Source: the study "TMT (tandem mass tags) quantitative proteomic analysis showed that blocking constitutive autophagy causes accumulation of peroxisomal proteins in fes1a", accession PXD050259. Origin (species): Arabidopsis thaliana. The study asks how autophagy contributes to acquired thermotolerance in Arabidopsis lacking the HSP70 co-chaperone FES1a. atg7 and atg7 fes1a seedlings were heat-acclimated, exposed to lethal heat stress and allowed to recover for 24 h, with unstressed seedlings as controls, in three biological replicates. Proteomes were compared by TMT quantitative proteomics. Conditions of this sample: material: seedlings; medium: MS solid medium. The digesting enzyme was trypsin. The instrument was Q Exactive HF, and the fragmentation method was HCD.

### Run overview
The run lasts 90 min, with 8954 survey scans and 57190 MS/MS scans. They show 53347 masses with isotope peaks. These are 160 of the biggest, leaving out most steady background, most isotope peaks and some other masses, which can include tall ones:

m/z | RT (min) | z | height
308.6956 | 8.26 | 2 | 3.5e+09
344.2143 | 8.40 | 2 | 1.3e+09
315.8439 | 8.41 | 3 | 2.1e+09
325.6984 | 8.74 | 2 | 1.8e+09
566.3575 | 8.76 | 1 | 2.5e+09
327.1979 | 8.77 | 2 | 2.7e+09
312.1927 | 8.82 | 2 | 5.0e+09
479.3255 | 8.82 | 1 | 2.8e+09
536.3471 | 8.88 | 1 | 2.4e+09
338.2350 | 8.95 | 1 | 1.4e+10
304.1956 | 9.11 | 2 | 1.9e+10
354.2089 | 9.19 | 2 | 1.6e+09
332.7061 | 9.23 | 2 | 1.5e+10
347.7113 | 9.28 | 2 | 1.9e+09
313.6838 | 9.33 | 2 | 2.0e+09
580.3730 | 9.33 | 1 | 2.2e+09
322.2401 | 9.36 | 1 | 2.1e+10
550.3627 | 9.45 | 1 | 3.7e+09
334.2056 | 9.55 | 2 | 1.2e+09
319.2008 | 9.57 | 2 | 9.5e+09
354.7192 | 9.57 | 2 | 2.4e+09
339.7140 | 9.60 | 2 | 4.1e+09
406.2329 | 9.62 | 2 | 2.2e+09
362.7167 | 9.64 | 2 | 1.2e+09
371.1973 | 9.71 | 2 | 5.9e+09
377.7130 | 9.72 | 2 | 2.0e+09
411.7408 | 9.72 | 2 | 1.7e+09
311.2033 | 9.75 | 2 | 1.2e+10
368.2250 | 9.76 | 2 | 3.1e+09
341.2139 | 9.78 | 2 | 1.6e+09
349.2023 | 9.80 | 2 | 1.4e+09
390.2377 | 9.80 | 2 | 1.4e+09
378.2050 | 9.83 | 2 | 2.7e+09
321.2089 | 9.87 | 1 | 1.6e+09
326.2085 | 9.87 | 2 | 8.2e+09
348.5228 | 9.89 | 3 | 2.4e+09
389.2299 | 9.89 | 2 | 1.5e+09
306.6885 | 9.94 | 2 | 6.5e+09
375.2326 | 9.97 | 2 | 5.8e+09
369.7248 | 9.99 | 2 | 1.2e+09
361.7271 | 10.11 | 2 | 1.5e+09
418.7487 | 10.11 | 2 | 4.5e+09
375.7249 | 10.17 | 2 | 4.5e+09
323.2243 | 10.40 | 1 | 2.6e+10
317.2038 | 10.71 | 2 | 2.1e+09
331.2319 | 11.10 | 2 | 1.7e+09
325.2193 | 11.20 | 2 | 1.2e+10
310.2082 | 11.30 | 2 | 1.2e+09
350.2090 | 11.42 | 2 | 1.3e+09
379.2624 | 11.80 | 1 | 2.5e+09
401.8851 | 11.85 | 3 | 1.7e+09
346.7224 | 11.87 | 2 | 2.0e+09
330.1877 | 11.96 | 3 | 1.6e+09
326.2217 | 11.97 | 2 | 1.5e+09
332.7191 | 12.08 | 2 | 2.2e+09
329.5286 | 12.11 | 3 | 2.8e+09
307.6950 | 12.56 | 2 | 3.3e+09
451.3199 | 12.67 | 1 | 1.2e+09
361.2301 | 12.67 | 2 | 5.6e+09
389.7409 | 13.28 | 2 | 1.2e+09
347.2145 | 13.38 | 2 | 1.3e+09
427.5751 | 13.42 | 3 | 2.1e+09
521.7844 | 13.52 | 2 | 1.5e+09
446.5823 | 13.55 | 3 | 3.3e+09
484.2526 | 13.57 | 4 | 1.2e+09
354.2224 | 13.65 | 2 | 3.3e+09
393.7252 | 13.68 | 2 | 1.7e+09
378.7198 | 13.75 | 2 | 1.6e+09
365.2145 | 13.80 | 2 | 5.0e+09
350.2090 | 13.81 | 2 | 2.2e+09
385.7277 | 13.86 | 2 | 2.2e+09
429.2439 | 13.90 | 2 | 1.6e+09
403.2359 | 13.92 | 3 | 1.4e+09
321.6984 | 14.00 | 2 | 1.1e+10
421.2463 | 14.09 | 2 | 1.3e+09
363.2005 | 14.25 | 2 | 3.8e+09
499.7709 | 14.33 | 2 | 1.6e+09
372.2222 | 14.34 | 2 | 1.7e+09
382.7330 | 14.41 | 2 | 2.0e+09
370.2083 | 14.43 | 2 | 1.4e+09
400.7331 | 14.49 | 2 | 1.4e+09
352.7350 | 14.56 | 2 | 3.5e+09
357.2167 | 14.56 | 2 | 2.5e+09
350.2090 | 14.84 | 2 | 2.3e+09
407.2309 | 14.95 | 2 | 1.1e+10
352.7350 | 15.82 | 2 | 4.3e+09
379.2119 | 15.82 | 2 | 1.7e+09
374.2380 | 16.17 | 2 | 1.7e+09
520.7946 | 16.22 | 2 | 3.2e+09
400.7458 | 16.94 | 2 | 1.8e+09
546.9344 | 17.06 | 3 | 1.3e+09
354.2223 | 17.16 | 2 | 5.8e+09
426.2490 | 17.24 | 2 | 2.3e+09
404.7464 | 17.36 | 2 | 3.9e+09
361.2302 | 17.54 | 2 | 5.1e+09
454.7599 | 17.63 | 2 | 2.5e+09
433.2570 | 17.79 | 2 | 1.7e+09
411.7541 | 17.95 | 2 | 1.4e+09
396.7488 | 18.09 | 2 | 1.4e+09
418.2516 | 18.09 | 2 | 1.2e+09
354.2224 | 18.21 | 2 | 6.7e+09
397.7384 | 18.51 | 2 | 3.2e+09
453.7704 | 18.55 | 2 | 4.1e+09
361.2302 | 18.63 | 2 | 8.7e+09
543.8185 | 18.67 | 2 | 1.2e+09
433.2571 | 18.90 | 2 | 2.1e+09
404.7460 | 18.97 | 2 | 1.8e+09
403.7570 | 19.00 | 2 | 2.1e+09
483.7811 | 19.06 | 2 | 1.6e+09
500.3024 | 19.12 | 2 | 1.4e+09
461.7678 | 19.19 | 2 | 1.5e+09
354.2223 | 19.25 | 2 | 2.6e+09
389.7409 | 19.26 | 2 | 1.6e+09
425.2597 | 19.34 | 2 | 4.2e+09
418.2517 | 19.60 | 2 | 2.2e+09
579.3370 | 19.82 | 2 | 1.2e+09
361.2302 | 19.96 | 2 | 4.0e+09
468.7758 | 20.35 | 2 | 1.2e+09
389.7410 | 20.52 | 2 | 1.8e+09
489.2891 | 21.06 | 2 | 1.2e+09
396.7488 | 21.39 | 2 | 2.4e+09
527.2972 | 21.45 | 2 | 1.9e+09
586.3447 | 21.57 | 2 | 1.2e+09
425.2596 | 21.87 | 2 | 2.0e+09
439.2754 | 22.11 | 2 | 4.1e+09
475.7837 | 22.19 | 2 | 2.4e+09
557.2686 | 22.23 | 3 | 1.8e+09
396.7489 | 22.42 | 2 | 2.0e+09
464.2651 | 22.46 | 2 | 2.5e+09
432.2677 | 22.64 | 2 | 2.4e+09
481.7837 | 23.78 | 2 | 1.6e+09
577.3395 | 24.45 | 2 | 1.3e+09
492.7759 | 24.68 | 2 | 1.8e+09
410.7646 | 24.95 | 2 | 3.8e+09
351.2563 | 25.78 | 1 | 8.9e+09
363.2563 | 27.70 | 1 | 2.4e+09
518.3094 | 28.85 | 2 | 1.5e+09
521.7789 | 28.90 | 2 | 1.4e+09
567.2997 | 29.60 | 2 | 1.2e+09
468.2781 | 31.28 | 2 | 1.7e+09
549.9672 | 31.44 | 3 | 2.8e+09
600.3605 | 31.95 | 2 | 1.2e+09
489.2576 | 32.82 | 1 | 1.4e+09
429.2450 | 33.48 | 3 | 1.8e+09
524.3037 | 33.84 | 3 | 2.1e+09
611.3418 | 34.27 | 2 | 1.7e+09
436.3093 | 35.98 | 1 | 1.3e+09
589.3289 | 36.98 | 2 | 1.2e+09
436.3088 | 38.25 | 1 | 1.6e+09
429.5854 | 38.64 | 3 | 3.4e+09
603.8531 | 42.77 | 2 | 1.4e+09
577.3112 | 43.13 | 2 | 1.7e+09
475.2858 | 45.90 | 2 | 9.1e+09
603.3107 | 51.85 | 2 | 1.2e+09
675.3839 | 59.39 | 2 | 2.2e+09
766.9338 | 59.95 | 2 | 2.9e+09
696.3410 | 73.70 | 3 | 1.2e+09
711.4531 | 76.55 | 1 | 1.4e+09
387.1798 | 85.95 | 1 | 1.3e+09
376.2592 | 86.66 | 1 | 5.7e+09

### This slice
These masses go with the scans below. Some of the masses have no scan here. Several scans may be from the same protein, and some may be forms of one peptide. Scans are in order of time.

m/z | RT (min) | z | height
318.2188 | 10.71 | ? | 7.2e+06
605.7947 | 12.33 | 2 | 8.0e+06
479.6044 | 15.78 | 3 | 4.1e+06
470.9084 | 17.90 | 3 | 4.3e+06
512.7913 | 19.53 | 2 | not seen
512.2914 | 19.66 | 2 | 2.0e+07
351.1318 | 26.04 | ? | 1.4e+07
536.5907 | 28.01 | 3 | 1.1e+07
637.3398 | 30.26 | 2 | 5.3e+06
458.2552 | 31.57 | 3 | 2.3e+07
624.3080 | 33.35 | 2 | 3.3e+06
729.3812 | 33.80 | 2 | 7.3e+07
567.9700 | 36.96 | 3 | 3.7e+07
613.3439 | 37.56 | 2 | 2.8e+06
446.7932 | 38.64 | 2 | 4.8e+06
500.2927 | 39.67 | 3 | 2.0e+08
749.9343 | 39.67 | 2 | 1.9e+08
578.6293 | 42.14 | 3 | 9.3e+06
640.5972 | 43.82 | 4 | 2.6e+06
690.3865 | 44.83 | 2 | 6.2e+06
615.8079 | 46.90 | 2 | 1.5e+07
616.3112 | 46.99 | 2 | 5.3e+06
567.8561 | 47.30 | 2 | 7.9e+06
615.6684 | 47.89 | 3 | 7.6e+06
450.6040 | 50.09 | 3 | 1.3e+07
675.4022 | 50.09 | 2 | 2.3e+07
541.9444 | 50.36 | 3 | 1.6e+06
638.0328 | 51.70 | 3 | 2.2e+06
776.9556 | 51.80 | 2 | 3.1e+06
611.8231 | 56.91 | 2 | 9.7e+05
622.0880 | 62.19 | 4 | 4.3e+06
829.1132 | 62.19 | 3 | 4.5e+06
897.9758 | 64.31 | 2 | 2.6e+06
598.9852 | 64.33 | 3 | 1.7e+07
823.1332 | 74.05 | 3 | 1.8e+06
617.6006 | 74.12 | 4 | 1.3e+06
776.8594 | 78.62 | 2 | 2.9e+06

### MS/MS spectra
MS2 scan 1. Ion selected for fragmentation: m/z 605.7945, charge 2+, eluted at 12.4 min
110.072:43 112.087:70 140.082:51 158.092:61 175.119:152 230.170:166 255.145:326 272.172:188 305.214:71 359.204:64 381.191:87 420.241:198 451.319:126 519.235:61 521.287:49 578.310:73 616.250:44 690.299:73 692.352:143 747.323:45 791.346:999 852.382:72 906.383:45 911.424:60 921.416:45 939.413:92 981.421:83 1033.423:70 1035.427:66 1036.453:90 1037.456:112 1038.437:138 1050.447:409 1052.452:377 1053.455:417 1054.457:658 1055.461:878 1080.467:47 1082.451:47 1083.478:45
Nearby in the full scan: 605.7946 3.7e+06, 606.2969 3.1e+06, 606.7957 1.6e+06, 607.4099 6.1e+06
Rank 1: (+304.21)-DTGNC(+57.02)SPR
Match confidence: very strong, 99%
Could also be: none in contention
Protein: Protein transport protein SEC24 C (SEC24C, Q9M081)
Ion assignments:
m/z 175.119: y1
m/z 272.172: y2
m/z 359.204: y3
m/z 519.235: y4
m/z 690.299: y6
m/z 791.346: y7
m/z 420.241: b1
m/z 521.287: b2
m/z 578.310: b3
m/z 692.352: b4
m/z 852.382: b5
m/z 939.413: b6
m/z 158.092: y1-NH3
m/z 255.145: y2-NH3
m/z 616.250: y5-NH3
m/z 911.424: a6
m/z 112.087: immonium R-NH3
m/z 305.214: tag ion

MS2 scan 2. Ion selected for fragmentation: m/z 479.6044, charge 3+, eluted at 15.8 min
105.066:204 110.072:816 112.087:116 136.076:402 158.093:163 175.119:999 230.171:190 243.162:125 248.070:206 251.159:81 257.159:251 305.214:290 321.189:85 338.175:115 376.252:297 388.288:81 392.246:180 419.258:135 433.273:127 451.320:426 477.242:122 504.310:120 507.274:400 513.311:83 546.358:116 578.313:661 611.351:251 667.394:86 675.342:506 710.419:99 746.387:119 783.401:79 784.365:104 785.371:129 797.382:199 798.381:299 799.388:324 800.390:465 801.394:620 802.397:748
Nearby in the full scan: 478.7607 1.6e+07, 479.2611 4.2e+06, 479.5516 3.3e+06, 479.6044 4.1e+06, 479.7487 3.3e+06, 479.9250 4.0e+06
Rank 1: (+304.21)-AHAGESEK(+304.21)
Match confidence: very strong, 98%
Could also be: none in contention
Protein: Cell division control protein 48 homolog B (CDC48B, Q9ZPR1)
Ion assignments:
m/z 451.320: y1
m/z 667.394: y3
m/z 376.252: b1
m/z 513.311: b2
m/z 257.159: b2++
m/z 321.189: b4++
m/z 110.072: immonium H
m/z 305.214: tag ion

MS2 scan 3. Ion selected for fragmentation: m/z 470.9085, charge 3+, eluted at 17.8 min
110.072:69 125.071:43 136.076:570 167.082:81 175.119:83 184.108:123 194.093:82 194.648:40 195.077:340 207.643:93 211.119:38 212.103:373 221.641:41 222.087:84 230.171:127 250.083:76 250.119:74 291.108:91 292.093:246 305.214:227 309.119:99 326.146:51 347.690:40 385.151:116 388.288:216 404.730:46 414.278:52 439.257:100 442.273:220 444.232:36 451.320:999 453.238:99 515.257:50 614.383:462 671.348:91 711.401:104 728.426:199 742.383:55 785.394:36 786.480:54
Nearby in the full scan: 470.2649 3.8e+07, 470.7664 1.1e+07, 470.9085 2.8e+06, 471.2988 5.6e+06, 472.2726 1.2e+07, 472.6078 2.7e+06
Rank 1: (+304.21)-HYAGVQEM(+15.99)R
Match confidence: strong, 85%
Could also be: none in contention
Protein: Tetratricopeptide repeat (TPR)-like superfamily protein (TRAPPC8, F4KCR0)
Ion assignments:
m/z 175.119: y1
m/z 442.273: b1
m/z 221.641: b1++
m/z 515.257: y4-CH4SO
m/z 671.348: y6-CH4SO
m/z 742.383: y7-CH4SO
m/z 414.278: a1
m/z 110.072: immonium H
m/z 136.076: immonium Y
m/z 305.214: tag ion

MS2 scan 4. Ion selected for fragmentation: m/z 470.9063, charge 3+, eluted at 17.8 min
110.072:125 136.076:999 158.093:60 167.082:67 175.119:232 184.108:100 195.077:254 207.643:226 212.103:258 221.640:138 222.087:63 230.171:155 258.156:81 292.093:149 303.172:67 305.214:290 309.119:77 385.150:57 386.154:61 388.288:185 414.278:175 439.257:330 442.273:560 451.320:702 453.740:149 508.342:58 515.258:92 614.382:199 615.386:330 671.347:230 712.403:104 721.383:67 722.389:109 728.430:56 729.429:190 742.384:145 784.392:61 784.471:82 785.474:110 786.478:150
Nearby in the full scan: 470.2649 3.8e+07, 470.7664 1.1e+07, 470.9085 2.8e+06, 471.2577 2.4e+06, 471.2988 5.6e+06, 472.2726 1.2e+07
Same precursor as scan 3 and at about the same time. The peaks in common include that scan's b1, b1++ and y1.
Rank 1: (+304.21)-HYAGVQEM(+15.99)R
Match confidence: strong, 85%
Could also be: none in contention
Protein: Tetratricopeptide repeat (TPR)-like superfamily protein (TRAPPC8, F4KCR0)
Ion assignments:
m/z 175.119: y1
m/z 442.273: b1
m/z 221.640: b1++
m/z 303.172: b2++
m/z 158.093: y1-NH3
m/z 258.156: y2-CH4SO
m/z 515.258: y4-CH4SO
m/z 671.347: y6-CH4SO
m/z 742.384: y7-CH4SO
m/z 414.278: a1
m/z 110.072: immonium H
m/z 136.076: immonium Y
m/z 305.214: tag ion

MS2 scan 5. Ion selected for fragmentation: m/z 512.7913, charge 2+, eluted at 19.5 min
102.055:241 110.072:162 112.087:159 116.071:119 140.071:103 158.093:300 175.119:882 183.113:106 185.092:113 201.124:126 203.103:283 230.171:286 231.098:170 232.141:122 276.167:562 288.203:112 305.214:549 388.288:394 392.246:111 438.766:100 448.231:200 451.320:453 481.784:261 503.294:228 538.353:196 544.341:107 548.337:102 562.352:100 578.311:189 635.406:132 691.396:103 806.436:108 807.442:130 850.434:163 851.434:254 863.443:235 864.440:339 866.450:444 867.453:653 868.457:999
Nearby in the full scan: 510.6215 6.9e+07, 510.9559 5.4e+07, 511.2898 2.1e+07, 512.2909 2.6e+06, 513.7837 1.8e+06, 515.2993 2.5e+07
Rank 1: (+304.21)-SEGISAR via the M+1 peak
Match confidence: very strong, 99%
Could also be: none in contention
Protein: Glycosyltransferase-like KOBITO 1 (ELD1, Q9C9Z9)
Ion assignments:
m/z 175.119: y1
m/z 503.294: y5
m/z 392.246: b1
m/z 578.311: b3
m/z 691.396: b4
m/z 158.093: y1-NH3
m/z 102.055: immonium E
m/z 112.087: immonium R-NH3
m/z 305.214: tag ion

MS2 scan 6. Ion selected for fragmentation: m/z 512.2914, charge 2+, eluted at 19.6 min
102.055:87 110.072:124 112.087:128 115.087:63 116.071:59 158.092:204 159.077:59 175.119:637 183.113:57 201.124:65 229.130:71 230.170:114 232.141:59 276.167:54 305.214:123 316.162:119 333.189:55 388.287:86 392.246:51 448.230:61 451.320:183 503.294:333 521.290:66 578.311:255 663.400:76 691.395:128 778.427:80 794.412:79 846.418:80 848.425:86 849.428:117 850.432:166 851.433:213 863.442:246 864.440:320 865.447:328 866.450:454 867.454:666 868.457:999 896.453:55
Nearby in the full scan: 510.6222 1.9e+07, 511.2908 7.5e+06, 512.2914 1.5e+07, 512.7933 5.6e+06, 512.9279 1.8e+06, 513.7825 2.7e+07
Rank 1: (+304.21)-SEGISAR
Match confidence: very strong, 99%
Could also be: none in contention
Protein: Glycosyltransferase-like KOBITO 1 (ELD1, Q9C9Z9)
Ion assignments:
m/z 175.119: y1
m/z 333.189: y3
m/z 503.294: y5
m/z 392.246: b1
m/z 521.290: b2
m/z 578.311: b3
m/z 691.395: b4
m/z 778.427: b5
m/z 158.092: y1-NH3
m/z 229.130: y2-NH3
m/z 316.162: y3-NH3
m/z 663.400: a4
m/z 102.055: immonium E
m/z 112.087: immonium R-NH3
m/z 305.214: tag ion

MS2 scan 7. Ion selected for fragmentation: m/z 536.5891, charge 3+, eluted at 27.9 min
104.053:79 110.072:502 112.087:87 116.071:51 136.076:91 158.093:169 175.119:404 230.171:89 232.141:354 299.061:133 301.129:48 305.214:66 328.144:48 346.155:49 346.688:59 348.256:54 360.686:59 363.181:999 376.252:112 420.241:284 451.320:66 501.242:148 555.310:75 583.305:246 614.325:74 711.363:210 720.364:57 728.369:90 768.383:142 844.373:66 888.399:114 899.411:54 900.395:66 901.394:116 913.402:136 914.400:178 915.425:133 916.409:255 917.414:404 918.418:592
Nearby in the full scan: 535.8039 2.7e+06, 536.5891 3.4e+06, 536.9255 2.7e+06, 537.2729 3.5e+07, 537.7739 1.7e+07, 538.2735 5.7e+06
Rank 1: (+304.21)-DYHC(+57.02)NLGPDGR
Match confidence: very strong, 99%
Could also be: none in contention
Protein: Protein transport protein SEC24 C (SEC24C, Q9M081)
Ion assignments:
m/z 175.119: y1
m/z 232.141: y2
m/z 501.242: y5
m/z 614.325: y6
m/z 728.369: y7
m/z 888.399: y8
m/z 420.241: b1
m/z 583.305: b2
m/z 720.364: b3
m/z 360.686: b3++
m/z 158.093: y1-NH3
m/z 555.310: a2
m/z 110.072: immonium H
m/z 112.087: immonium R-NH3
m/z 136.076: immonium Y
m/z 305.214: tag ion

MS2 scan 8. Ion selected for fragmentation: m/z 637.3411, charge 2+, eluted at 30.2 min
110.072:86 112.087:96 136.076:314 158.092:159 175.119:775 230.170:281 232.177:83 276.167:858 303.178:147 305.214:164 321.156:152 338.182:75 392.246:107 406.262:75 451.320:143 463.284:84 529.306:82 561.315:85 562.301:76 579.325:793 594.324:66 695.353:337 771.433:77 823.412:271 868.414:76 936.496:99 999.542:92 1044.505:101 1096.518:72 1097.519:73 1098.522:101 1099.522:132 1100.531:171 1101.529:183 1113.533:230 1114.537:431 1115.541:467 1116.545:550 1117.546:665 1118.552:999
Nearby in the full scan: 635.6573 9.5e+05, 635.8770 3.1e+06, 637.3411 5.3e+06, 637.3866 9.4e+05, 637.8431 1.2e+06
Rank 1: (+304.21)-TSSDQLYR
Match confidence: very strong, 99%
Could also be: none in contention
Protein: Tetratricopeptide repeat (TPR)-like superfamily protein (TRAPPC8, F4KCR0)
Ion assignments:
m/z 175.119: y1
m/z 338.182: y2
m/z 579.325: y4
m/z 868.414: y7
m/z 406.262: b1
m/z 695.353: b4
m/z 823.412: b5
m/z 936.496: b6
m/z 158.092: y1-NH3
m/z 321.156: y2-NH3
m/z 561.315: y4-H2O
m/z 562.301: y4-NH3
m/z 112.087: immonium R-NH3
m/z 136.076: immonium Y
m/z 305.214: tag ion

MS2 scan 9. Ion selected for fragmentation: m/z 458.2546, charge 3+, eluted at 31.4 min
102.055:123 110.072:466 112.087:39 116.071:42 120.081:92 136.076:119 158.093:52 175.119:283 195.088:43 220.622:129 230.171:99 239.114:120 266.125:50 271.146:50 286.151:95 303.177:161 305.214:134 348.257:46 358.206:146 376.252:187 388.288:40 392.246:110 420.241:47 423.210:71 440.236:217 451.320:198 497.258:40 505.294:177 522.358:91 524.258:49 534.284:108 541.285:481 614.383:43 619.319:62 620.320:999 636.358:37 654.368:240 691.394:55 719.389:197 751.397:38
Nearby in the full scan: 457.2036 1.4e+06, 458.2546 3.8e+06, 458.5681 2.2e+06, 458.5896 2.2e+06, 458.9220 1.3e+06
Rank 1: (+304.21)-AEDVLTHQR
Match confidence: very strong, 99%
Could also be: none in contention
Protein: Serine/threonine-protein kinase STY17 (STY17, Q8RWL6) (or a close relative)
Ion assignments:
m/z 175.119: y1
m/z 303.177: y2
m/z 440.236: y3
m/z 220.622: y3++
m/z 541.285: y4
m/z 271.146: y4++
m/z 654.368: y5
m/z 376.252: b1
m/z 505.294: b2
m/z 620.320: b3
m/z 719.389: b4
m/z 158.093: y1-NH3
m/z 286.151: y2-NH3
m/z 423.210: y3-NH3
m/z 524.258: y4-NH3
m/z 636.358: y5-H2O
m/z 348.257: a1
m/z 691.394: a4
m/z 239.114: internal TH
m/z 266.125: internal HQ
m/z 102.055: immonium E
m/z 110.072: immonium H
m/z 112.087: immonium R-NH3
m/z 305.214: tag ion

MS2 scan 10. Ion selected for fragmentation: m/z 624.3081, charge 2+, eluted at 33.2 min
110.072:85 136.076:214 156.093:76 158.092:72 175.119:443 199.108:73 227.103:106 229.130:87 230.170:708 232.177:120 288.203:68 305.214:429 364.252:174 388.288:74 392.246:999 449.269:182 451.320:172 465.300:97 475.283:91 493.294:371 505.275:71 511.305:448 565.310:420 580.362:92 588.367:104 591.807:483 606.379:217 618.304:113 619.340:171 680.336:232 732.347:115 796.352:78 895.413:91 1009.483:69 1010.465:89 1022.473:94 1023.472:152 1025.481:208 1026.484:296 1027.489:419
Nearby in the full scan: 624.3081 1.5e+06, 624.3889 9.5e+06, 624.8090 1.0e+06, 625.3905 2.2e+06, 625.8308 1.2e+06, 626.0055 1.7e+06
Rank 1: (+304.21)-M(+15.99)DDNYLR via the M+1 peak
Match confidence: very strong, 99%
Could also be: none in contention
Protein: Shikimate O-hydroxycinnamoyltransferase (HST, Q9FI78)
Ion assignments:
m/z 175.119: y1
m/z 288.203: y2
m/z 565.310: y4
m/z 680.336: y5
m/z 796.352: b4
m/z 158.092: y1-NH3
m/z 618.304: b3-CH4SO
m/z 732.347: b4-CH4SO
m/z 895.413: b5-CH4SO
m/z 591.807: parent-CH4SO++
m/z 136.076: immonium Y
m/z 305.214: tag ion

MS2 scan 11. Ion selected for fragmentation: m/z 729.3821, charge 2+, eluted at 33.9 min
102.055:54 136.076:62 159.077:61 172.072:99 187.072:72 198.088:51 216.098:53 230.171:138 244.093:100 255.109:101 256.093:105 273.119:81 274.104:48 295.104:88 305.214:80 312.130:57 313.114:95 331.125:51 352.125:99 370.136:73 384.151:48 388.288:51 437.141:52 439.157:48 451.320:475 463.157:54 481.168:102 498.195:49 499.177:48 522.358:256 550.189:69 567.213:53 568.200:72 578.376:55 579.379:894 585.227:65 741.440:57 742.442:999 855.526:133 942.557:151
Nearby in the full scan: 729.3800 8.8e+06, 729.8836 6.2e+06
Rank 1: no confident match

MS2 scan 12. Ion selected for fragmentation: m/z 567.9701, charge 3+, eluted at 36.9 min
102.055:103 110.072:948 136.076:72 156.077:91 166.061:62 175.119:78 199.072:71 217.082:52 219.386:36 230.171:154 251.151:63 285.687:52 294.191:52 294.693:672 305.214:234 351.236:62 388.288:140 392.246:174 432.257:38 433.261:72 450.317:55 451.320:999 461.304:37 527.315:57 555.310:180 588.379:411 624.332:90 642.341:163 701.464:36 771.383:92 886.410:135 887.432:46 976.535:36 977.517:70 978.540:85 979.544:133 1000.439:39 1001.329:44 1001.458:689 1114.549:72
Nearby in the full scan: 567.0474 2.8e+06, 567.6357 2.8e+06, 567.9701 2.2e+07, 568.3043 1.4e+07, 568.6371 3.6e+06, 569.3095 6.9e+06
Rank 1: (+304.21)-SYSEDDIHK(+304.21)
Match confidence: very strong, 99%
Could also be: none in contention
Protein: YTH domain-containing protein ECT3 (ECT3, F4K1Z0)
Ion assignments:
m/z 451.320: y1
m/z 588.379: y2
m/z 294.693: y2++
m/z 701.464: y3
m/z 351.236: y3++
m/z 392.246: b1
m/z 555.310: b2
m/z 642.341: b3
m/z 771.383: b4
m/z 886.410: b5
m/z 624.332: b3-H2O
m/z 527.315: a2
m/z 199.072: internal SE-H2O
m/z 217.082: internal SE
m/z 251.151: internal IH
m/z 102.055: immonium E
m/z 110.072: immonium H
m/z 136.076: immonium Y
m/z 305.214: tag ion

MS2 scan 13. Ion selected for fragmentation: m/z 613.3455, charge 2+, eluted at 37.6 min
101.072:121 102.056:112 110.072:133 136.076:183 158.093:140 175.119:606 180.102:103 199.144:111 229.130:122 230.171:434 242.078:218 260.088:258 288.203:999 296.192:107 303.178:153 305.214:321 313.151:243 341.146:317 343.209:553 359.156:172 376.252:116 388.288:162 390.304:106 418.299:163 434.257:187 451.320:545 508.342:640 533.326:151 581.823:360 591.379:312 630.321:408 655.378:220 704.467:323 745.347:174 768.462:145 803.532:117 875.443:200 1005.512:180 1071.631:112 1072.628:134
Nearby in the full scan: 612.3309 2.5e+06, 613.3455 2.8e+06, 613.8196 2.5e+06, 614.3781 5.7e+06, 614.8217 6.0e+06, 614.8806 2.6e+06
Rank 1: GDSVVLM(+15.99)GK(+304.21)
Match confidence: very strong, 99%
Could also be: none in contention
Protein: Large ribosomal subunit protein uL10y (RPP0B, Q42112) (or a close relative)
Ion assignments:
m/z 451.320: y1
m/z 508.342: y2
m/z 655.378: y3
m/z 768.462: y4
m/z 260.088: b3
m/z 359.156: b4
m/z 591.379: y3-CH4SO
m/z 704.467: y4-CH4SO
m/z 803.532: y5-CH4SO
m/z 242.078: b3-H2O
m/z 341.146: b4-H2O
m/z 305.214: tag ion

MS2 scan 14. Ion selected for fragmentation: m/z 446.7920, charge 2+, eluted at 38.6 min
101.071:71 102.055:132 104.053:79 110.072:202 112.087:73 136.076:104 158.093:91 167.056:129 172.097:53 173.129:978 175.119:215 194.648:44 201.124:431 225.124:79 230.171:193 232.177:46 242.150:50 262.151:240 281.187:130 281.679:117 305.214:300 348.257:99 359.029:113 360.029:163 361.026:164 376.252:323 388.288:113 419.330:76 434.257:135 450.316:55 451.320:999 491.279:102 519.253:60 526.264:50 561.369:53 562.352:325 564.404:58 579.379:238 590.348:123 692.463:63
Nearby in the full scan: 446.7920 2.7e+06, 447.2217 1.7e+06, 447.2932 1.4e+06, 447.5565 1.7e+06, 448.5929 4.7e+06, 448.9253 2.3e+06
Rank 1: no reliable match

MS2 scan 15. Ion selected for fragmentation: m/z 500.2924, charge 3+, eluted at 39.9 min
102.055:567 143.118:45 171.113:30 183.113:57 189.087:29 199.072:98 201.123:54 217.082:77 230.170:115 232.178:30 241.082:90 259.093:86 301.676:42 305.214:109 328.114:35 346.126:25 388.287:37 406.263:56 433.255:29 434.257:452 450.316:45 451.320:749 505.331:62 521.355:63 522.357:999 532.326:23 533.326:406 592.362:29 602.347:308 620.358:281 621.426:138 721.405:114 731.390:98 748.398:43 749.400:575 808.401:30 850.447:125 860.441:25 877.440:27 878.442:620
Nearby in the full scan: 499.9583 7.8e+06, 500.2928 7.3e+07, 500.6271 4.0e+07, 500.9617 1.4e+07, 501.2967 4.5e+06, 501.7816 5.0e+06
Rank 1: (+304.21)-EVSEEVAK(+304.21)
Match confidence: very strong, 99%
Could also be: none in contention
Protein: Large ribosomal subunit protein uL10y (RPP0B, Q42112) (or a close relative)
Ion assignments:
m/z 451.320: y1
m/z 522.357: y2
m/z 621.426: y3
m/z 434.257: b1
m/z 533.326: b2
m/z 620.358: b3
m/z 749.400: b4
m/z 878.442: b5
m/z 602.347: b3-H2O
m/z 731.390: b4-H2O
m/z 860.441: b5-H2O
m/z 406.263: a1
m/z 505.331: a2
m/z 592.362: a3
m/z 721.405: a4
m/z 850.447: a5
m/z 143.118: internal VA-CO
m/z 171.113: internal VA
m/z 189.087: internal SE-CO
m/z 199.072: internal SE-H2O
m/z 217.082: internal SE
m/z 241.082: internal EE-H2O
m/z 259.093: internal EE
m/z 328.114: internal SEE-H2O
m/z 346.126: internal SEE
m/z 102.055: immonium E
m/z 305.214: tag ion

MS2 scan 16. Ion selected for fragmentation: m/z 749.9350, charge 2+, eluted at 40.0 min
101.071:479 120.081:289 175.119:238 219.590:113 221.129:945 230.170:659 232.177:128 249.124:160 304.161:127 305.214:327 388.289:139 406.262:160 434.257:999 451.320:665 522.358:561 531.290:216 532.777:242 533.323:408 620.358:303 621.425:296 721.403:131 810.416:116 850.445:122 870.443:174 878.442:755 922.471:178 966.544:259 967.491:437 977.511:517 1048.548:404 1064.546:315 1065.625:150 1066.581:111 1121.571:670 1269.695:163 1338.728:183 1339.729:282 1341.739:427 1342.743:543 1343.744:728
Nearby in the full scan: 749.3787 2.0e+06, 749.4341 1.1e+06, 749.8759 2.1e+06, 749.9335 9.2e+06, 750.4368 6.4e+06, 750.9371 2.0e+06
Same neutral mass as scan 15, at another charge and at about the same time. Recurring here: scan 15's b1, b2, b3, b5, y1, y2 and y3.
Rank 1: (+304.21)-EVSEEVAK(+304.21)
Match confidence: very strong, 99%
Could also be: none in contention
Protein: Large ribosomal subunit protein uL10y (RPP0B, Q42112) (or a close relative)
Ion assignments:
m/z 451.320: y1
m/z 522.358: y2
m/z 621.425: y3
m/z 966.544: y6
m/z 434.257: b1
m/z 533.323: b2
m/z 620.358: b3
m/z 878.442: b5
m/z 977.511: b6
m/z 1048.548: b7
m/z 406.262: a1
m/z 850.445: a5
m/z 305.214: tag ion

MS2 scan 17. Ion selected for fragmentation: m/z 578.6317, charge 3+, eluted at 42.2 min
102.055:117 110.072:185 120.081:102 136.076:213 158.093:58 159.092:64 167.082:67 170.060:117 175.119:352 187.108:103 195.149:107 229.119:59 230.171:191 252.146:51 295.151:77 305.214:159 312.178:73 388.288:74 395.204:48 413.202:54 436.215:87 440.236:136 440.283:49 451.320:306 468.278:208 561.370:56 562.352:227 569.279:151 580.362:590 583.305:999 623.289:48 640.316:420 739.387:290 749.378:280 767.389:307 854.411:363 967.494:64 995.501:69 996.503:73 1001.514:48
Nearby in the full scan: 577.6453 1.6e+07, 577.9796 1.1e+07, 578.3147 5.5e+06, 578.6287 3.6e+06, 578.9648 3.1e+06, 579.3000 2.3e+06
Rank 1: (+304.21)-YDPSIDVAEQHR
Match confidence: very strong, 99%
Could also be: none in contention
Protein: Nuclear pore complex protein NUP107 (NUP107, Q8L748)
Ion assignments:
m/z 175.119: y1
m/z 312.178: y2
m/z 440.236: y3
m/z 569.279: y4
m/z 640.316: y5
m/z 739.387: y6
m/z 854.411: y7
m/z 967.494: y8
m/z 468.278: b1
m/z 583.305: b2
m/z 767.389: b4
m/z 995.501: b6
m/z 158.093: y1-NH3
m/z 295.151: y2-NH3
m/z 623.289: y5-NH3
m/z 749.378: b4-H2O
m/z 440.283: a1
m/z 229.119: internal ID
m/z 413.202: internal DPSI
m/z 102.055: immonium E
m/z 110.072: immonium H
m/z 136.076: immonium Y
m/z 305.214: tag ion
m/z 996.503: b6 13C

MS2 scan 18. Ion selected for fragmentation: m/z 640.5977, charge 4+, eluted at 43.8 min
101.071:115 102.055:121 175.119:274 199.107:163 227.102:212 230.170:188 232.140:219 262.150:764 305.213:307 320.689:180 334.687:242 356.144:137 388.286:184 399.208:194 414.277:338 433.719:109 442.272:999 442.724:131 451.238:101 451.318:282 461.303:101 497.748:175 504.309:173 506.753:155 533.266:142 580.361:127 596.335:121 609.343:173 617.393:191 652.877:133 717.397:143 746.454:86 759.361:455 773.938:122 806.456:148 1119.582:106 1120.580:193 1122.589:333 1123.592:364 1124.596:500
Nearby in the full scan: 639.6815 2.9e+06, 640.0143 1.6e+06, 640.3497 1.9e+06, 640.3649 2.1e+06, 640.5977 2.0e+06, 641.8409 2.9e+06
Rank 1: (+304.21)-HPEESQLEIK(+304.21)PEGVDSR via the M+1 peak
Match confidence: very strong, 99%
Could also be: none in contention
Protein: Acyl-CoA-binding domain-containing protein 2 (ACBP2, Q9STP8)
Ion assignments:
m/z 175.119: y1
m/z 262.150: y2
m/z 533.266: y5
m/z 759.361: y7
m/z 596.335: y8++
m/z 652.877: y9++
m/z 717.397: y10++
m/z 773.938: y11++
m/z 442.272: b1
m/z 334.687: b3++
m/z 399.208: b4++
m/z 442.724: b5++
m/z 506.753: b6++
m/z 433.719: b5-H2O++
m/z 497.748: b6-H2O++
m/z 414.277: a1
m/z 199.107: internal PE-CO
m/z 227.102: internal PE
m/z 356.144: internal PEE
m/z 101.071: immonium Q
m/z 102.055: immonium E
m/z 305.213: tag ion

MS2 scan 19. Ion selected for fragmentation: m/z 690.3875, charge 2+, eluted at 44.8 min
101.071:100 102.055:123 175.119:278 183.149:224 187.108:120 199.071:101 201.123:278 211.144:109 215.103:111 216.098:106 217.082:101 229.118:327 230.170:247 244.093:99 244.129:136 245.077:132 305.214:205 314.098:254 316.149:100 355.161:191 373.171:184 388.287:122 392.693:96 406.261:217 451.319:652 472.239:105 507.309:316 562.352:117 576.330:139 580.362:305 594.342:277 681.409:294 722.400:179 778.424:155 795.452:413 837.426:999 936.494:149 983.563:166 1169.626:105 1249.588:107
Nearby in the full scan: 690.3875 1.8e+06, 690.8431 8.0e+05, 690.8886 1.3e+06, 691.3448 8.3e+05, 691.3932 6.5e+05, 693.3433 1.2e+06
Rank 1: IDISGVNTEK(+304.21)
Match confidence: very strong, 99%
Could also be: none in contention
Protein: Large ribosomal subunit protein eL6z (RPL6A, Q9FZ76)
Ion assignments:
m/z 451.319: y1
m/z 580.362: y2
m/z 681.409: y3
m/z 795.452: y4
m/z 576.330: y8++
m/z 229.118: b2
m/z 562.352: y2-H2O
m/z 778.424: y4-NH3
m/z 201.123: a2
m/z 244.129: internal SGV
m/z 316.149: internal DIS
m/z 373.171: internal DISG
m/z 102.055: immonium E
m/z 305.214: tag ion

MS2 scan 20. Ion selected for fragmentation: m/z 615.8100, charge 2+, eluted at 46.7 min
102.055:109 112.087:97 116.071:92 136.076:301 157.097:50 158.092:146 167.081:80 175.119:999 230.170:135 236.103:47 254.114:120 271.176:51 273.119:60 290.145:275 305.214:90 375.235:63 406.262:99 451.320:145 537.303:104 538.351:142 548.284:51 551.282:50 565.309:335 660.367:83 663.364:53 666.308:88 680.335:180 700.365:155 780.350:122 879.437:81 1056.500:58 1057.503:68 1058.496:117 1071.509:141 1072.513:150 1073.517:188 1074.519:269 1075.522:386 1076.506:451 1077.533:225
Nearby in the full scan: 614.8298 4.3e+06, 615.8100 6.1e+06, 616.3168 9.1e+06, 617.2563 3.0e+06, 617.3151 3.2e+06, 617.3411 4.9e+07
Rank 1: (+304.21)-MDDNYLR
Match confidence: strong, 95%
Could also be: none in contention
Protein: Shikimate O-hydroxycinnamoyltransferase (HST, Q9FI78)
Ion assignments:
m/z 175.119: y1
m/z 565.309: y4
m/z 680.335: y5
m/z 551.282: b2
m/z 666.308: b3
m/z 780.350: b4
m/z 1056.500: b6
m/z 158.092: y1-NH3
m/z 271.176: y2-NH3
m/z 548.284: y4-NH3
m/z 112.087: immonium R-NH3
m/z 136.076: immonium Y
m/z 305.214: tag ion
m/z 1057.503: b6 13C

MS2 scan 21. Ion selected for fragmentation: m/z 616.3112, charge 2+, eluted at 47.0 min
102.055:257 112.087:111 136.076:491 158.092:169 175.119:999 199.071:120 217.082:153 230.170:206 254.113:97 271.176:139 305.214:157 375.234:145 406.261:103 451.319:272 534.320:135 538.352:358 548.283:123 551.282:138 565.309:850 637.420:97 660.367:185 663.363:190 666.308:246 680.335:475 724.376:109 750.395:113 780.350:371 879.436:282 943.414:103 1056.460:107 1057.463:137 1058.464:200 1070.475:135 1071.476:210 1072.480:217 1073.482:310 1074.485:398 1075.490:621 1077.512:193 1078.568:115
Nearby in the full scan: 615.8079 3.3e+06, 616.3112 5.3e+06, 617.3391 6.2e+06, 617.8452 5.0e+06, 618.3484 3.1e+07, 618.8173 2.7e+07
Rank 1: (+304.21)-MDDNYLR via the M+1 peak
Match confidence: very strong, 98%
Could also be: none in contention
Protein: Shikimate O-hydroxycinnamoyltransferase (HST, Q9FI78)
Ion assignments:
m/z 175.119: y1
m/z 565.309: y4
m/z 680.335: y5
m/z 551.282: b2
m/z 666.308: b3
m/z 780.350: b4
m/z 943.414: b5
m/z 158.092: y1-NH3
m/z 271.176: y2-NH3
m/z 548.283: y4-NH3
m/z 112.087: immonium R-NH3
m/z 136.076: immonium Y
m/z 305.214: tag ion

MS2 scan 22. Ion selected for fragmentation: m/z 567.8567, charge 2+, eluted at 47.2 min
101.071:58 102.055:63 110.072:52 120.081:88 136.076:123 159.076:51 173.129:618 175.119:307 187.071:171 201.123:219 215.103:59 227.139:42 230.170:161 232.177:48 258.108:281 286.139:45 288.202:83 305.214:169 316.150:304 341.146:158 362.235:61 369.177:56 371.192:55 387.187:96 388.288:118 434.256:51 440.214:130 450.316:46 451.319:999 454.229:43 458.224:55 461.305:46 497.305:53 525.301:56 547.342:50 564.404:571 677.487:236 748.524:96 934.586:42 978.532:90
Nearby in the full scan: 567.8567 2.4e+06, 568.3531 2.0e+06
Rank 1: TVDAALIK(+304.21)
Match confidence: very strong, 99%
Could also be: none in contention
Protein: Large ribosomal subunit protein eL6z (RPL6A, Q9FZ76)
Ion assignments:
m/z 451.319: y1
m/z 564.404: y2
m/z 677.487: y3
m/z 748.524: y4
m/z 934.586: y6
m/z 201.123: b2
m/z 316.150: b3
m/z 387.187: b4
m/z 458.224: b5
m/z 369.177: b4-H2O
m/z 440.214: b5-H2O
m/z 173.129: a2
m/z 159.076: internal DA-CO
m/z 187.071: internal DA
m/z 215.103: internal VD
m/z 258.108: internal DAA
m/z 286.139: internal VDA
m/z 371.192: internal DAAL
m/z 305.214: tag ion

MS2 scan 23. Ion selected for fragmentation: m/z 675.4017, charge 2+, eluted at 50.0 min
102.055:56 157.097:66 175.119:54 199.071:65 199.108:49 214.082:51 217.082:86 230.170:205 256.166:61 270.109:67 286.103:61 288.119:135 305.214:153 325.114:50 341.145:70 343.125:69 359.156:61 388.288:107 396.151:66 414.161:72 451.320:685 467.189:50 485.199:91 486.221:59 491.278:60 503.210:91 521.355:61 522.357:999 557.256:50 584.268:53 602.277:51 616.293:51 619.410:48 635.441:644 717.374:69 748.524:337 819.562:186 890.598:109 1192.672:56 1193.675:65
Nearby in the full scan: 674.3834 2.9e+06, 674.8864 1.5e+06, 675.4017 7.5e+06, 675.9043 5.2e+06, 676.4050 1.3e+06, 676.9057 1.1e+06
Rank 1: VGSSEAALLAK(+304.21)
Match confidence: very strong, 99%
Could also be: none in contention
Protein: Large ribosomal subunit protein uL10y (RPP0B, Q42112) (or a close relative)
Ion assignments:
m/z 451.320: y1
m/z 522.357: y2
m/z 635.441: y3
m/z 748.524: y4
m/z 819.562: y5
m/z 890.598: y6
m/z 157.097: b2
m/z 602.277: b7
m/z 584.268: b7-H2O
m/z 199.071: internal SE-H2O
m/z 217.082: internal SE
m/z 256.166: internal AAL
m/z 270.109: internal SEA-H2O
m/z 288.119: internal SEA
m/z 359.156: internal SEAA
m/z 102.055: immonium E
m/z 305.214: tag ion

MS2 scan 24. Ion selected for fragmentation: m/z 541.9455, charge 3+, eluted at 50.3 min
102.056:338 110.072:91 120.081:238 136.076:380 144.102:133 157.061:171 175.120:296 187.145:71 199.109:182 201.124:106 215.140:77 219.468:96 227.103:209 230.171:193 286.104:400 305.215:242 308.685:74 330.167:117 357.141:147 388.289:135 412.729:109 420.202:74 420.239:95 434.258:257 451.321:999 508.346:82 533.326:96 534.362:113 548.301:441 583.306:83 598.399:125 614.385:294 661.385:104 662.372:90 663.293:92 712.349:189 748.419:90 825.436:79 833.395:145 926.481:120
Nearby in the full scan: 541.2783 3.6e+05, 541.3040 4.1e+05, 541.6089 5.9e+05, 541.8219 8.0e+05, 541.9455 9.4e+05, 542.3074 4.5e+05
Rank 1: (+304.21)-ENIEGLNEMNR via the M+1 peak
Match confidence: very strong, 99%
Could also be: none in contention
Protein: YTH domain-containing protein ECT3 (ECT3, F4K1Z0)
Ion assignments:
m/z 175.120: y1
m/z 420.202: y3
m/z 663.293: y5
m/z 833.395: y7
m/z 434.258: b1
m/z 548.301: b2
m/z 661.385: b3
m/z 102.056: immonium E
m/z 305.215: tag ion

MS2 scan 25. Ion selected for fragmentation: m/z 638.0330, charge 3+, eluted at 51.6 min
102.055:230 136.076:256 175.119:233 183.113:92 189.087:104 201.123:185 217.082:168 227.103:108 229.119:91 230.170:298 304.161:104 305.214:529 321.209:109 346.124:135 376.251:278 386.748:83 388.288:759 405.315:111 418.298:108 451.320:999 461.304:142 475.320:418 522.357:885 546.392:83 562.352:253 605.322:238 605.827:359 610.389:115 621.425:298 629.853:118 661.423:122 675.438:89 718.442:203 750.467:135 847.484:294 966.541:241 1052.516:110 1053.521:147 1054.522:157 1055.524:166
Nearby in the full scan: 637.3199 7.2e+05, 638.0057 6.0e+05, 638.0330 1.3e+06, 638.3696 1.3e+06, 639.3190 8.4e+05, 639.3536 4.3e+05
Compared with scan 16, this peptide measures about 413.22 Da heavier. The peaks in common include scan 16's y1, y2, y3 and y6. Shifted by that mass: that scan's b1 to 847.484 (b5 here).
Rank 1: GDLK(+304.21)EVSEEVAK(+304.21)
Match confidence: very strong, 99%
Could also be: none in contention
Protein: Large ribosomal subunit protein uL10y (RPP0B, Q42112) (or a close relative)
Ion assignments:
m/z 451.320: y1
m/z 522.357: y2
m/z 621.425: y3
m/z 750.467: y4
m/z 966.541: y6
m/z 718.442: b4
m/z 847.484: b5
m/z 346.124: internal SEE
m/z 661.423: internal DLK(+304.21)
m/z 675.438: internal LK(+304.21)E
m/z 102.055: immonium E
m/z 305.214: tag ion

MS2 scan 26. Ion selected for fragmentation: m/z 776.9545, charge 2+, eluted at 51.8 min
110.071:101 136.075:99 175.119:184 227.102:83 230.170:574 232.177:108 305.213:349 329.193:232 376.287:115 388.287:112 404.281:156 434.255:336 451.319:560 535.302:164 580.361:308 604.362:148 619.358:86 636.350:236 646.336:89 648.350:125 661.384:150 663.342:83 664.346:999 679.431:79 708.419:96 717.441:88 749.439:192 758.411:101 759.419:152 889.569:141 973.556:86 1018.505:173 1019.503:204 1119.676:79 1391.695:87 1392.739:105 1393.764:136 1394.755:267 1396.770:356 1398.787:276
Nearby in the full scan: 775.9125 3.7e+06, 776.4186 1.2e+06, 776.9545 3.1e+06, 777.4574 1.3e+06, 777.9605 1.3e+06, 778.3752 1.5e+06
Rank 1: (+304.21)-ETELPVEK(+304.21)
Match confidence: very strong, 99%
Could also be: none in contention
Protein: YTH domain-containing protein ECT3 (ECT3, F4K1Z0)
Ion assignments:
m/z 451.319: y1
m/z 580.361: y2
m/z 679.431: y3
m/z 889.569: y5
m/z 434.255: b1
m/z 535.302: b2
m/z 664.346: b3
m/z 973.556: b6
m/z 646.336: b3-H2O
m/z 759.419: b4-H2O
m/z 636.350: a3
m/z 305.213: tag ion

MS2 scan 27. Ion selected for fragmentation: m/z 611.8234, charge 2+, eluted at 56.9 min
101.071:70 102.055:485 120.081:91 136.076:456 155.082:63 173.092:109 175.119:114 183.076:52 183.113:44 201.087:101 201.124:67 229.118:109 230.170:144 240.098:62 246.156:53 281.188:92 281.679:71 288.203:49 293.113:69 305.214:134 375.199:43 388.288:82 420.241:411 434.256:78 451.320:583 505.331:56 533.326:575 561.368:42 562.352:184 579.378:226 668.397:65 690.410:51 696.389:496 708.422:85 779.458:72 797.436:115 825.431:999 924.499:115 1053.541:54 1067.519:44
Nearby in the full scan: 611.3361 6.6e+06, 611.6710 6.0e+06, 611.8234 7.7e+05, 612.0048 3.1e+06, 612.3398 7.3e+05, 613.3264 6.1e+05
Rank 1: (+304.21)-EEEERAR
Match confidence: very weak, 30%
Could also be: (+304.21)-EWLDEAR [very weak, 5%]
The evidence is split between these peptides.
Ion assignments, taking the likeliest candidate:
m/z 175.119: y1
m/z 246.156: y2
m/z 434.256: b1
m/z 102.055: immonium E
m/z 305.214: tag ion
Probable second peptide in the scan: (+304.21)-DIYEVEAEQK(+304.21) (3+, m/z 611.34): y1 451.320, b2 533.326, y2 579.378, b3 696.389, y3 708.422, y4 779.458, b4 825.431, b5 924.499, b6 1053.541

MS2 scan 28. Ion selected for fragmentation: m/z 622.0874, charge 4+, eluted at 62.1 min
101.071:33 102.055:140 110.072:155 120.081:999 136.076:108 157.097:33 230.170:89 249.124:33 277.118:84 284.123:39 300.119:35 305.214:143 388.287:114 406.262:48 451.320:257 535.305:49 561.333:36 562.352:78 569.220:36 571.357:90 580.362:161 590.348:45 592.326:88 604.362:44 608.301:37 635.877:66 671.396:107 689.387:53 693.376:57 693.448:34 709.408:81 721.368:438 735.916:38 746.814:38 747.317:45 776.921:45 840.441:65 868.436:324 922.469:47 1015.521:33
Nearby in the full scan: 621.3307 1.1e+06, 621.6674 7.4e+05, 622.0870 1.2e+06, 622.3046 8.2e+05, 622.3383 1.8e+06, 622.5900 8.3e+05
Rank 1: (+304.21)-TEGEFFEAEK(+304.21)EEK(+304.21)
Match confidence: very strong, 99%
Could also be: none in contention
Protein: Large ribosomal subunit protein eL6z (RPL6A, Q9FZ76) (or a close relative)
Ion assignments:
m/z 451.320: y1
m/z 580.362: y2
m/z 709.408: y3
m/z 571.357: y4++
m/z 635.877: y5++
m/z 671.396: y6++
m/z 735.916: y7++
m/z 406.262: b1
m/z 535.305: b2
m/z 592.326: b3
m/z 721.368: b4
m/z 868.436: b5
m/z 562.352: y2-H2O
m/z 693.376: a4
m/z 840.441: a5
m/z 249.124: internal EF-CO
m/z 277.118: internal EF
m/z 102.055: immonium E
m/z 120.081: immonium F
m/z 305.214: tag ion

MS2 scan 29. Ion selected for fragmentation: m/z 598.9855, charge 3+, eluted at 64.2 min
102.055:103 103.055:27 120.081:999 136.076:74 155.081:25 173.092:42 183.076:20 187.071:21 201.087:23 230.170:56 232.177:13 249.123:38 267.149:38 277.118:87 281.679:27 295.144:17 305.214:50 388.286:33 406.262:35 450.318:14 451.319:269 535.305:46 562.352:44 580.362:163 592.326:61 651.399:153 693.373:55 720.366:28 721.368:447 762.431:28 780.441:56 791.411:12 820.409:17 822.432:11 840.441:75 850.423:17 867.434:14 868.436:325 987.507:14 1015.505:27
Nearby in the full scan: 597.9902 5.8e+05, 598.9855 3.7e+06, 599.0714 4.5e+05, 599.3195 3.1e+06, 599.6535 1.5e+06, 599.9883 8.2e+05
Against scan 28, this peptide measures about 690.39 Da lighter. The peaks in common include scan 28's b1, b2, b3, b4, b5, y1 and y2.
Rank 1: (+304.21)-TEGEFFEAEK(+304.21)
Match confidence: very strong, 99%
Could also be: none in contention
Protein: Large ribosomal subunit protein eL6z (RPL6A, Q9FZ76) (or a close relative)
Ion assignments:
m/z 451.319: y1
m/z 580.362: y2
m/z 651.399: y3
m/z 780.441: y4
m/z 406.262: b1
m/z 535.305: b2
m/z 592.326: b3
m/z 721.368: b4
m/z 868.436: b5
m/z 1015.505: b6
m/z 562.352: y2-H2O
m/z 281.679: y2-H2O++
m/z 762.431: y4-H2O
m/z 850.423: b5-H2O
m/z 693.373: a4
m/z 840.441: a5
m/z 987.507: a6
m/z 173.092: internal EA-CO
m/z 183.076: internal EA-H2O
m/z 187.071: internal EG
m/z 201.087: internal EA
m/z 249.123: internal EF-CO
m/z 267.149: internal FF-CO
m/z 277.118: internal EF
m/z 295.144: internal FF
m/z 102.055: immonium E
m/z 120.081: immonium F
m/z 305.214: tag ion

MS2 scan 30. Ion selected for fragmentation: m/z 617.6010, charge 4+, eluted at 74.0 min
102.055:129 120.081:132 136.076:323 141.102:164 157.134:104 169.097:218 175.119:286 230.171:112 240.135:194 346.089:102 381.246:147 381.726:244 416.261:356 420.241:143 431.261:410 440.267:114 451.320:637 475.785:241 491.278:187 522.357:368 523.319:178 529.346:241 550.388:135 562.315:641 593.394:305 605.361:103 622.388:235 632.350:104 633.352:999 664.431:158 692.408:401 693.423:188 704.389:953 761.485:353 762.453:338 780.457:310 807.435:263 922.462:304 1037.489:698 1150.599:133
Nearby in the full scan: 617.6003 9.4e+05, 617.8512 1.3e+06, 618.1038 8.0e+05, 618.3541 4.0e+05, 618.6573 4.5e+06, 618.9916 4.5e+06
Rank 1: (+304.21)-FAVASVAAVSADAGGGAPAAAK(+304.21)
Match confidence: strong, 90%
Could also be: none in contention
Protein: Large ribosomal subunit protein uL10y (RPP0B, Q42112)
Ion assignments:
m/z 451.320: y1
m/z 522.357: y2
m/z 593.394: y3
m/z 664.431: y4
m/z 761.485: y5
m/z 381.246: y5++
m/z 523.319: b2
m/z 622.388: b3
m/z 693.423: b4
m/z 780.457: b5
m/z 762.453: b5-H2O
m/z 240.135: internal APA
m/z 120.081: immonium F

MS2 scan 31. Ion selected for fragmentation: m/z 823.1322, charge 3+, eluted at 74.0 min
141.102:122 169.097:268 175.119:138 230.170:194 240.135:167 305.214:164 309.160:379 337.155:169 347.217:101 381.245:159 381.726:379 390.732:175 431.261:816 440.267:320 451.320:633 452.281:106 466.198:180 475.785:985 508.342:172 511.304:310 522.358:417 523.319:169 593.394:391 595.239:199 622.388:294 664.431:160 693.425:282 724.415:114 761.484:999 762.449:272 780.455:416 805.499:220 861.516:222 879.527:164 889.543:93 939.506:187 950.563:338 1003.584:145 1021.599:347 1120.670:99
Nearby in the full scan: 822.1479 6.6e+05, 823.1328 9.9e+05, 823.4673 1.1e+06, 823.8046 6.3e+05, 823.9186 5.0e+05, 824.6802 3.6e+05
Same neutral mass as scan 30, in a different charge state and at about the same time. Recurring here: that scan's b4, b5, y1, y2, y3, y4, y5 and y5++.
Rank 1: (+304.21)-FAVASVAAVSADAGGGAPAAAK(+304.21)
Match confidence: very strong, 99%
Could also be: none in contention
Protein: Large ribosomal subunit protein uL10y (RPP0B, Q42112)
Ion assignments:
m/z 451.320: y1
m/z 522.358: y2
m/z 593.394: y3
m/z 664.431: y4
m/z 761.484: y5
m/z 381.245: y5++
m/z 889.543: y7
m/z 1003.584: y9
m/z 452.281: b1
m/z 523.319: b2
m/z 622.388: b3
m/z 693.425: b4
m/z 780.455: b5
m/z 879.527: b6
m/z 950.563: b7
m/z 1021.599: b8
m/z 1120.670: b9
m/z 762.449: b5-H2O
m/z 861.516: b6-H2O
m/z 141.102: internal AP-CO
m/z 169.097: internal AP
m/z 240.135: internal APA
m/z 305.214: tag ion

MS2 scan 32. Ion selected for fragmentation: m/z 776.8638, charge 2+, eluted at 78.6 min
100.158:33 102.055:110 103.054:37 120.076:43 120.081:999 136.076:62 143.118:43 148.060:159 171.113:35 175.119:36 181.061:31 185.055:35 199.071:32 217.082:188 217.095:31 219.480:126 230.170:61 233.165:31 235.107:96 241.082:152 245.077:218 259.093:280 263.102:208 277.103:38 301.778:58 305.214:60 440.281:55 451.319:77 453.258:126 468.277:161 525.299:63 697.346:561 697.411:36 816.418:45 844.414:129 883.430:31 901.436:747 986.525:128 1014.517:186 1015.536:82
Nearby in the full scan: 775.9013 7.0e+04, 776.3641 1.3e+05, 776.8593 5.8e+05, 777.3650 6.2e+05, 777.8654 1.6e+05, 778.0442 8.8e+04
Rank 1: (+304.21)-YGGDFGLFDEE
Match confidence: very strong, 99%
Could also be: none in contention
Protein: Large ribosomal subunit protein uL10y (RPP0B, Q42112)
Ion assignments:
m/z 148.060: y1
m/z 277.103: y2
m/z 468.277: b1
m/z 525.299: b2
m/z 697.346: b4
m/z 844.414: b5
m/z 901.436: b6
m/z 1014.517: b7
m/z 259.093: y2-H2O
m/z 883.430: b6-H2O
m/z 440.281: a1
m/z 816.418: a5
m/z 986.525: a7
m/z 143.118: internal GL-CO
m/z 171.113: internal GL
m/z 217.082: internal DE-CO
m/z 235.107: internal DF-CO
m/z 245.077: internal DE
m/z 263.102: internal DF
m/z 102.055: immonium E
m/z 120.081: immonium F
m/z 136.076: immonium Y
m/z 305.214: tag ion

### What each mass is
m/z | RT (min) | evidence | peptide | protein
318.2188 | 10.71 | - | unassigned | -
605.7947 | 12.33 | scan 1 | (+304.21)-DTGNC(+57.02)SPR | SEC24C
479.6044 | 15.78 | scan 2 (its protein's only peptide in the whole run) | (+304.21)-AHAGESEK(+304.21) | CDC48B (rests on one peptide)
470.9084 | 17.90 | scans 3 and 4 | (+304.21)-HYAGVQEM(+15.99)R | TRAPPC8
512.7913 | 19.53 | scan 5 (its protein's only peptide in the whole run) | (+304.21)-SEGISAR via the M+1 peak | ELD1 (rests on one peptide)
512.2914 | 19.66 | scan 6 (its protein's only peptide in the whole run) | (+304.21)-SEGISAR | ELD1 (rests on one peptide)
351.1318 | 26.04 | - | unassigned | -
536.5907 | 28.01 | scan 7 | (+304.21)-DYHC(+57.02)NLGPDGR | SEC24C
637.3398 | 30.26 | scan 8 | (+304.21)-TSSDQLYR | TRAPPC8
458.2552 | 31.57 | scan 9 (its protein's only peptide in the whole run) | (+304.21)-AEDVLTHQR | STY17 (or a close relative) (rests on one peptide)
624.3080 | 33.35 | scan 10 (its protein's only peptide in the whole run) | (+304.21)-M(+15.99)DDNYLR via the M+1 peak | HST (rests on one peptide)
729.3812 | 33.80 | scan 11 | unassigned | -
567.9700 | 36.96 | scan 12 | (+304.21)-SYSEDDIHK(+304.21) | ECT3
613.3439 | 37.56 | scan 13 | GDSVVLM(+15.99)GK(+304.21) | RPP0B (or a close relative)
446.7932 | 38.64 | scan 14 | unassigned | -
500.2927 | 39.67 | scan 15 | (+304.21)-EVSEEVAK(+304.21) | RPP0B (or a close relative)
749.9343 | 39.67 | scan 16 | (+304.21)-EVSEEVAK(+304.21) | RPP0B (or a close relative)
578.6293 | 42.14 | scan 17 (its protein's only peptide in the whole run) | (+304.21)-YDPSIDVAEQHR | NUP107 (rests on one peptide)
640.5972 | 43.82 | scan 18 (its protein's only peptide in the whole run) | (+304.21)-HPEESQLEIK(+304.21)PEGVDSR via the M+1 peak | ACBP2 (rests on one peptide)
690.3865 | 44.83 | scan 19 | IDISGVNTEK(+304.21) | RPL6A
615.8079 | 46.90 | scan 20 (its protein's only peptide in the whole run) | (+304.21)-MDDNYLR | HST (rests on one peptide)
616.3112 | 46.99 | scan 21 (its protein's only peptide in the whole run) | (+304.21)-MDDNYLR via the M+1 peak | HST (rests on one peptide)
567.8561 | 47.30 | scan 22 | TVDAALIK(+304.21) | RPL6A
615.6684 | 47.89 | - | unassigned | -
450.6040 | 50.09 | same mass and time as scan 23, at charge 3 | VGSSEAALLAK(+304.21) | RPP0B (or a close relative)
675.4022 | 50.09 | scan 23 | VGSSEAALLAK(+304.21) | RPP0B (or a close relative)
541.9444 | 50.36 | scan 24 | (+304.21)-ENIEGLNEMNR via the M+1 peak | ECT3
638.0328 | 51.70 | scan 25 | GDLK(+304.21)EVSEEVAK(+304.21) | RPP0B (or a close relative)
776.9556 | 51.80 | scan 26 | (+304.21)-ETELPVEK(+304.21) | ECT3
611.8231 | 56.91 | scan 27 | (+304.21)-EEEERAR (only a guess) | -
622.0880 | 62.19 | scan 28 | (+304.21)-TEGEFFEAEK(+304.21)EEK(+304.21) | RPL6A (or a close relative)
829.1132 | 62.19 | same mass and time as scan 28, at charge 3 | (+304.21)-TEGEFFEAEK(+304.21)EEK(+304.21) | RPL6A (or a close relative)
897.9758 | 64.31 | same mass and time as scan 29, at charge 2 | (+304.21)-TEGEFFEAEK(+304.21) | RPL6A (or a close relative)
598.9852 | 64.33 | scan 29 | (+304.21)-TEGEFFEAEK(+304.21) | RPL6A (or a close relative)
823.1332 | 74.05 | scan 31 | (+304.21)-FAVASVAAVSADAGGGAPAAAK(+304.21) | RPP0B
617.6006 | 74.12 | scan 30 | (+304.21)-FAVASVAAVSADAGGGAPAAAK(+304.21) | RPP0B
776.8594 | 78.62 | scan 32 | (+304.21)-YGGDFGLFDEE | RPP0B

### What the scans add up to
- Scans 1 and 7: 2 peptides of Protein transport protein SEC24 C (SEC24C, Q9M081). These scans cover residues 370-377 and 464-474 of its 1080 residues.
- Scans 3, 4 and 8: 2 peptides of Tetratricopeptide repeat (TPR)-like superfamily protein (TRAPPC8, F4KCR0). These scans cover residues 59-66 and 370-378 of its 1272 residues.
- Scans 12, 24 and 26: 3 peptides of YTH domain-containing protein ECT3 (ECT3, F4K1Z0). These scans cover residues 196-206, 268-276 and 481-488 of its 495 residues.
- Scans 13, 15, 16, 23, 25, 30, 31 and 32: 6 peptides of Large ribosomal subunit protein uL10y (RPP0B, Q42112). These scans cover residues 49-57, 95-106, 169-179, 277-298 and 310-320 of its 320 residues. 4 of the peptides could also come from a close relative.
- Scans 19, 22, 28 and 29: 4 peptides of Large ribosomal subunit protein eL6z (RPL6A, Q9FZ76). These scans cover residues 146-155, 172-184 and 197-204 of its 233 residues. 2 of the peptides could also come from a close relative.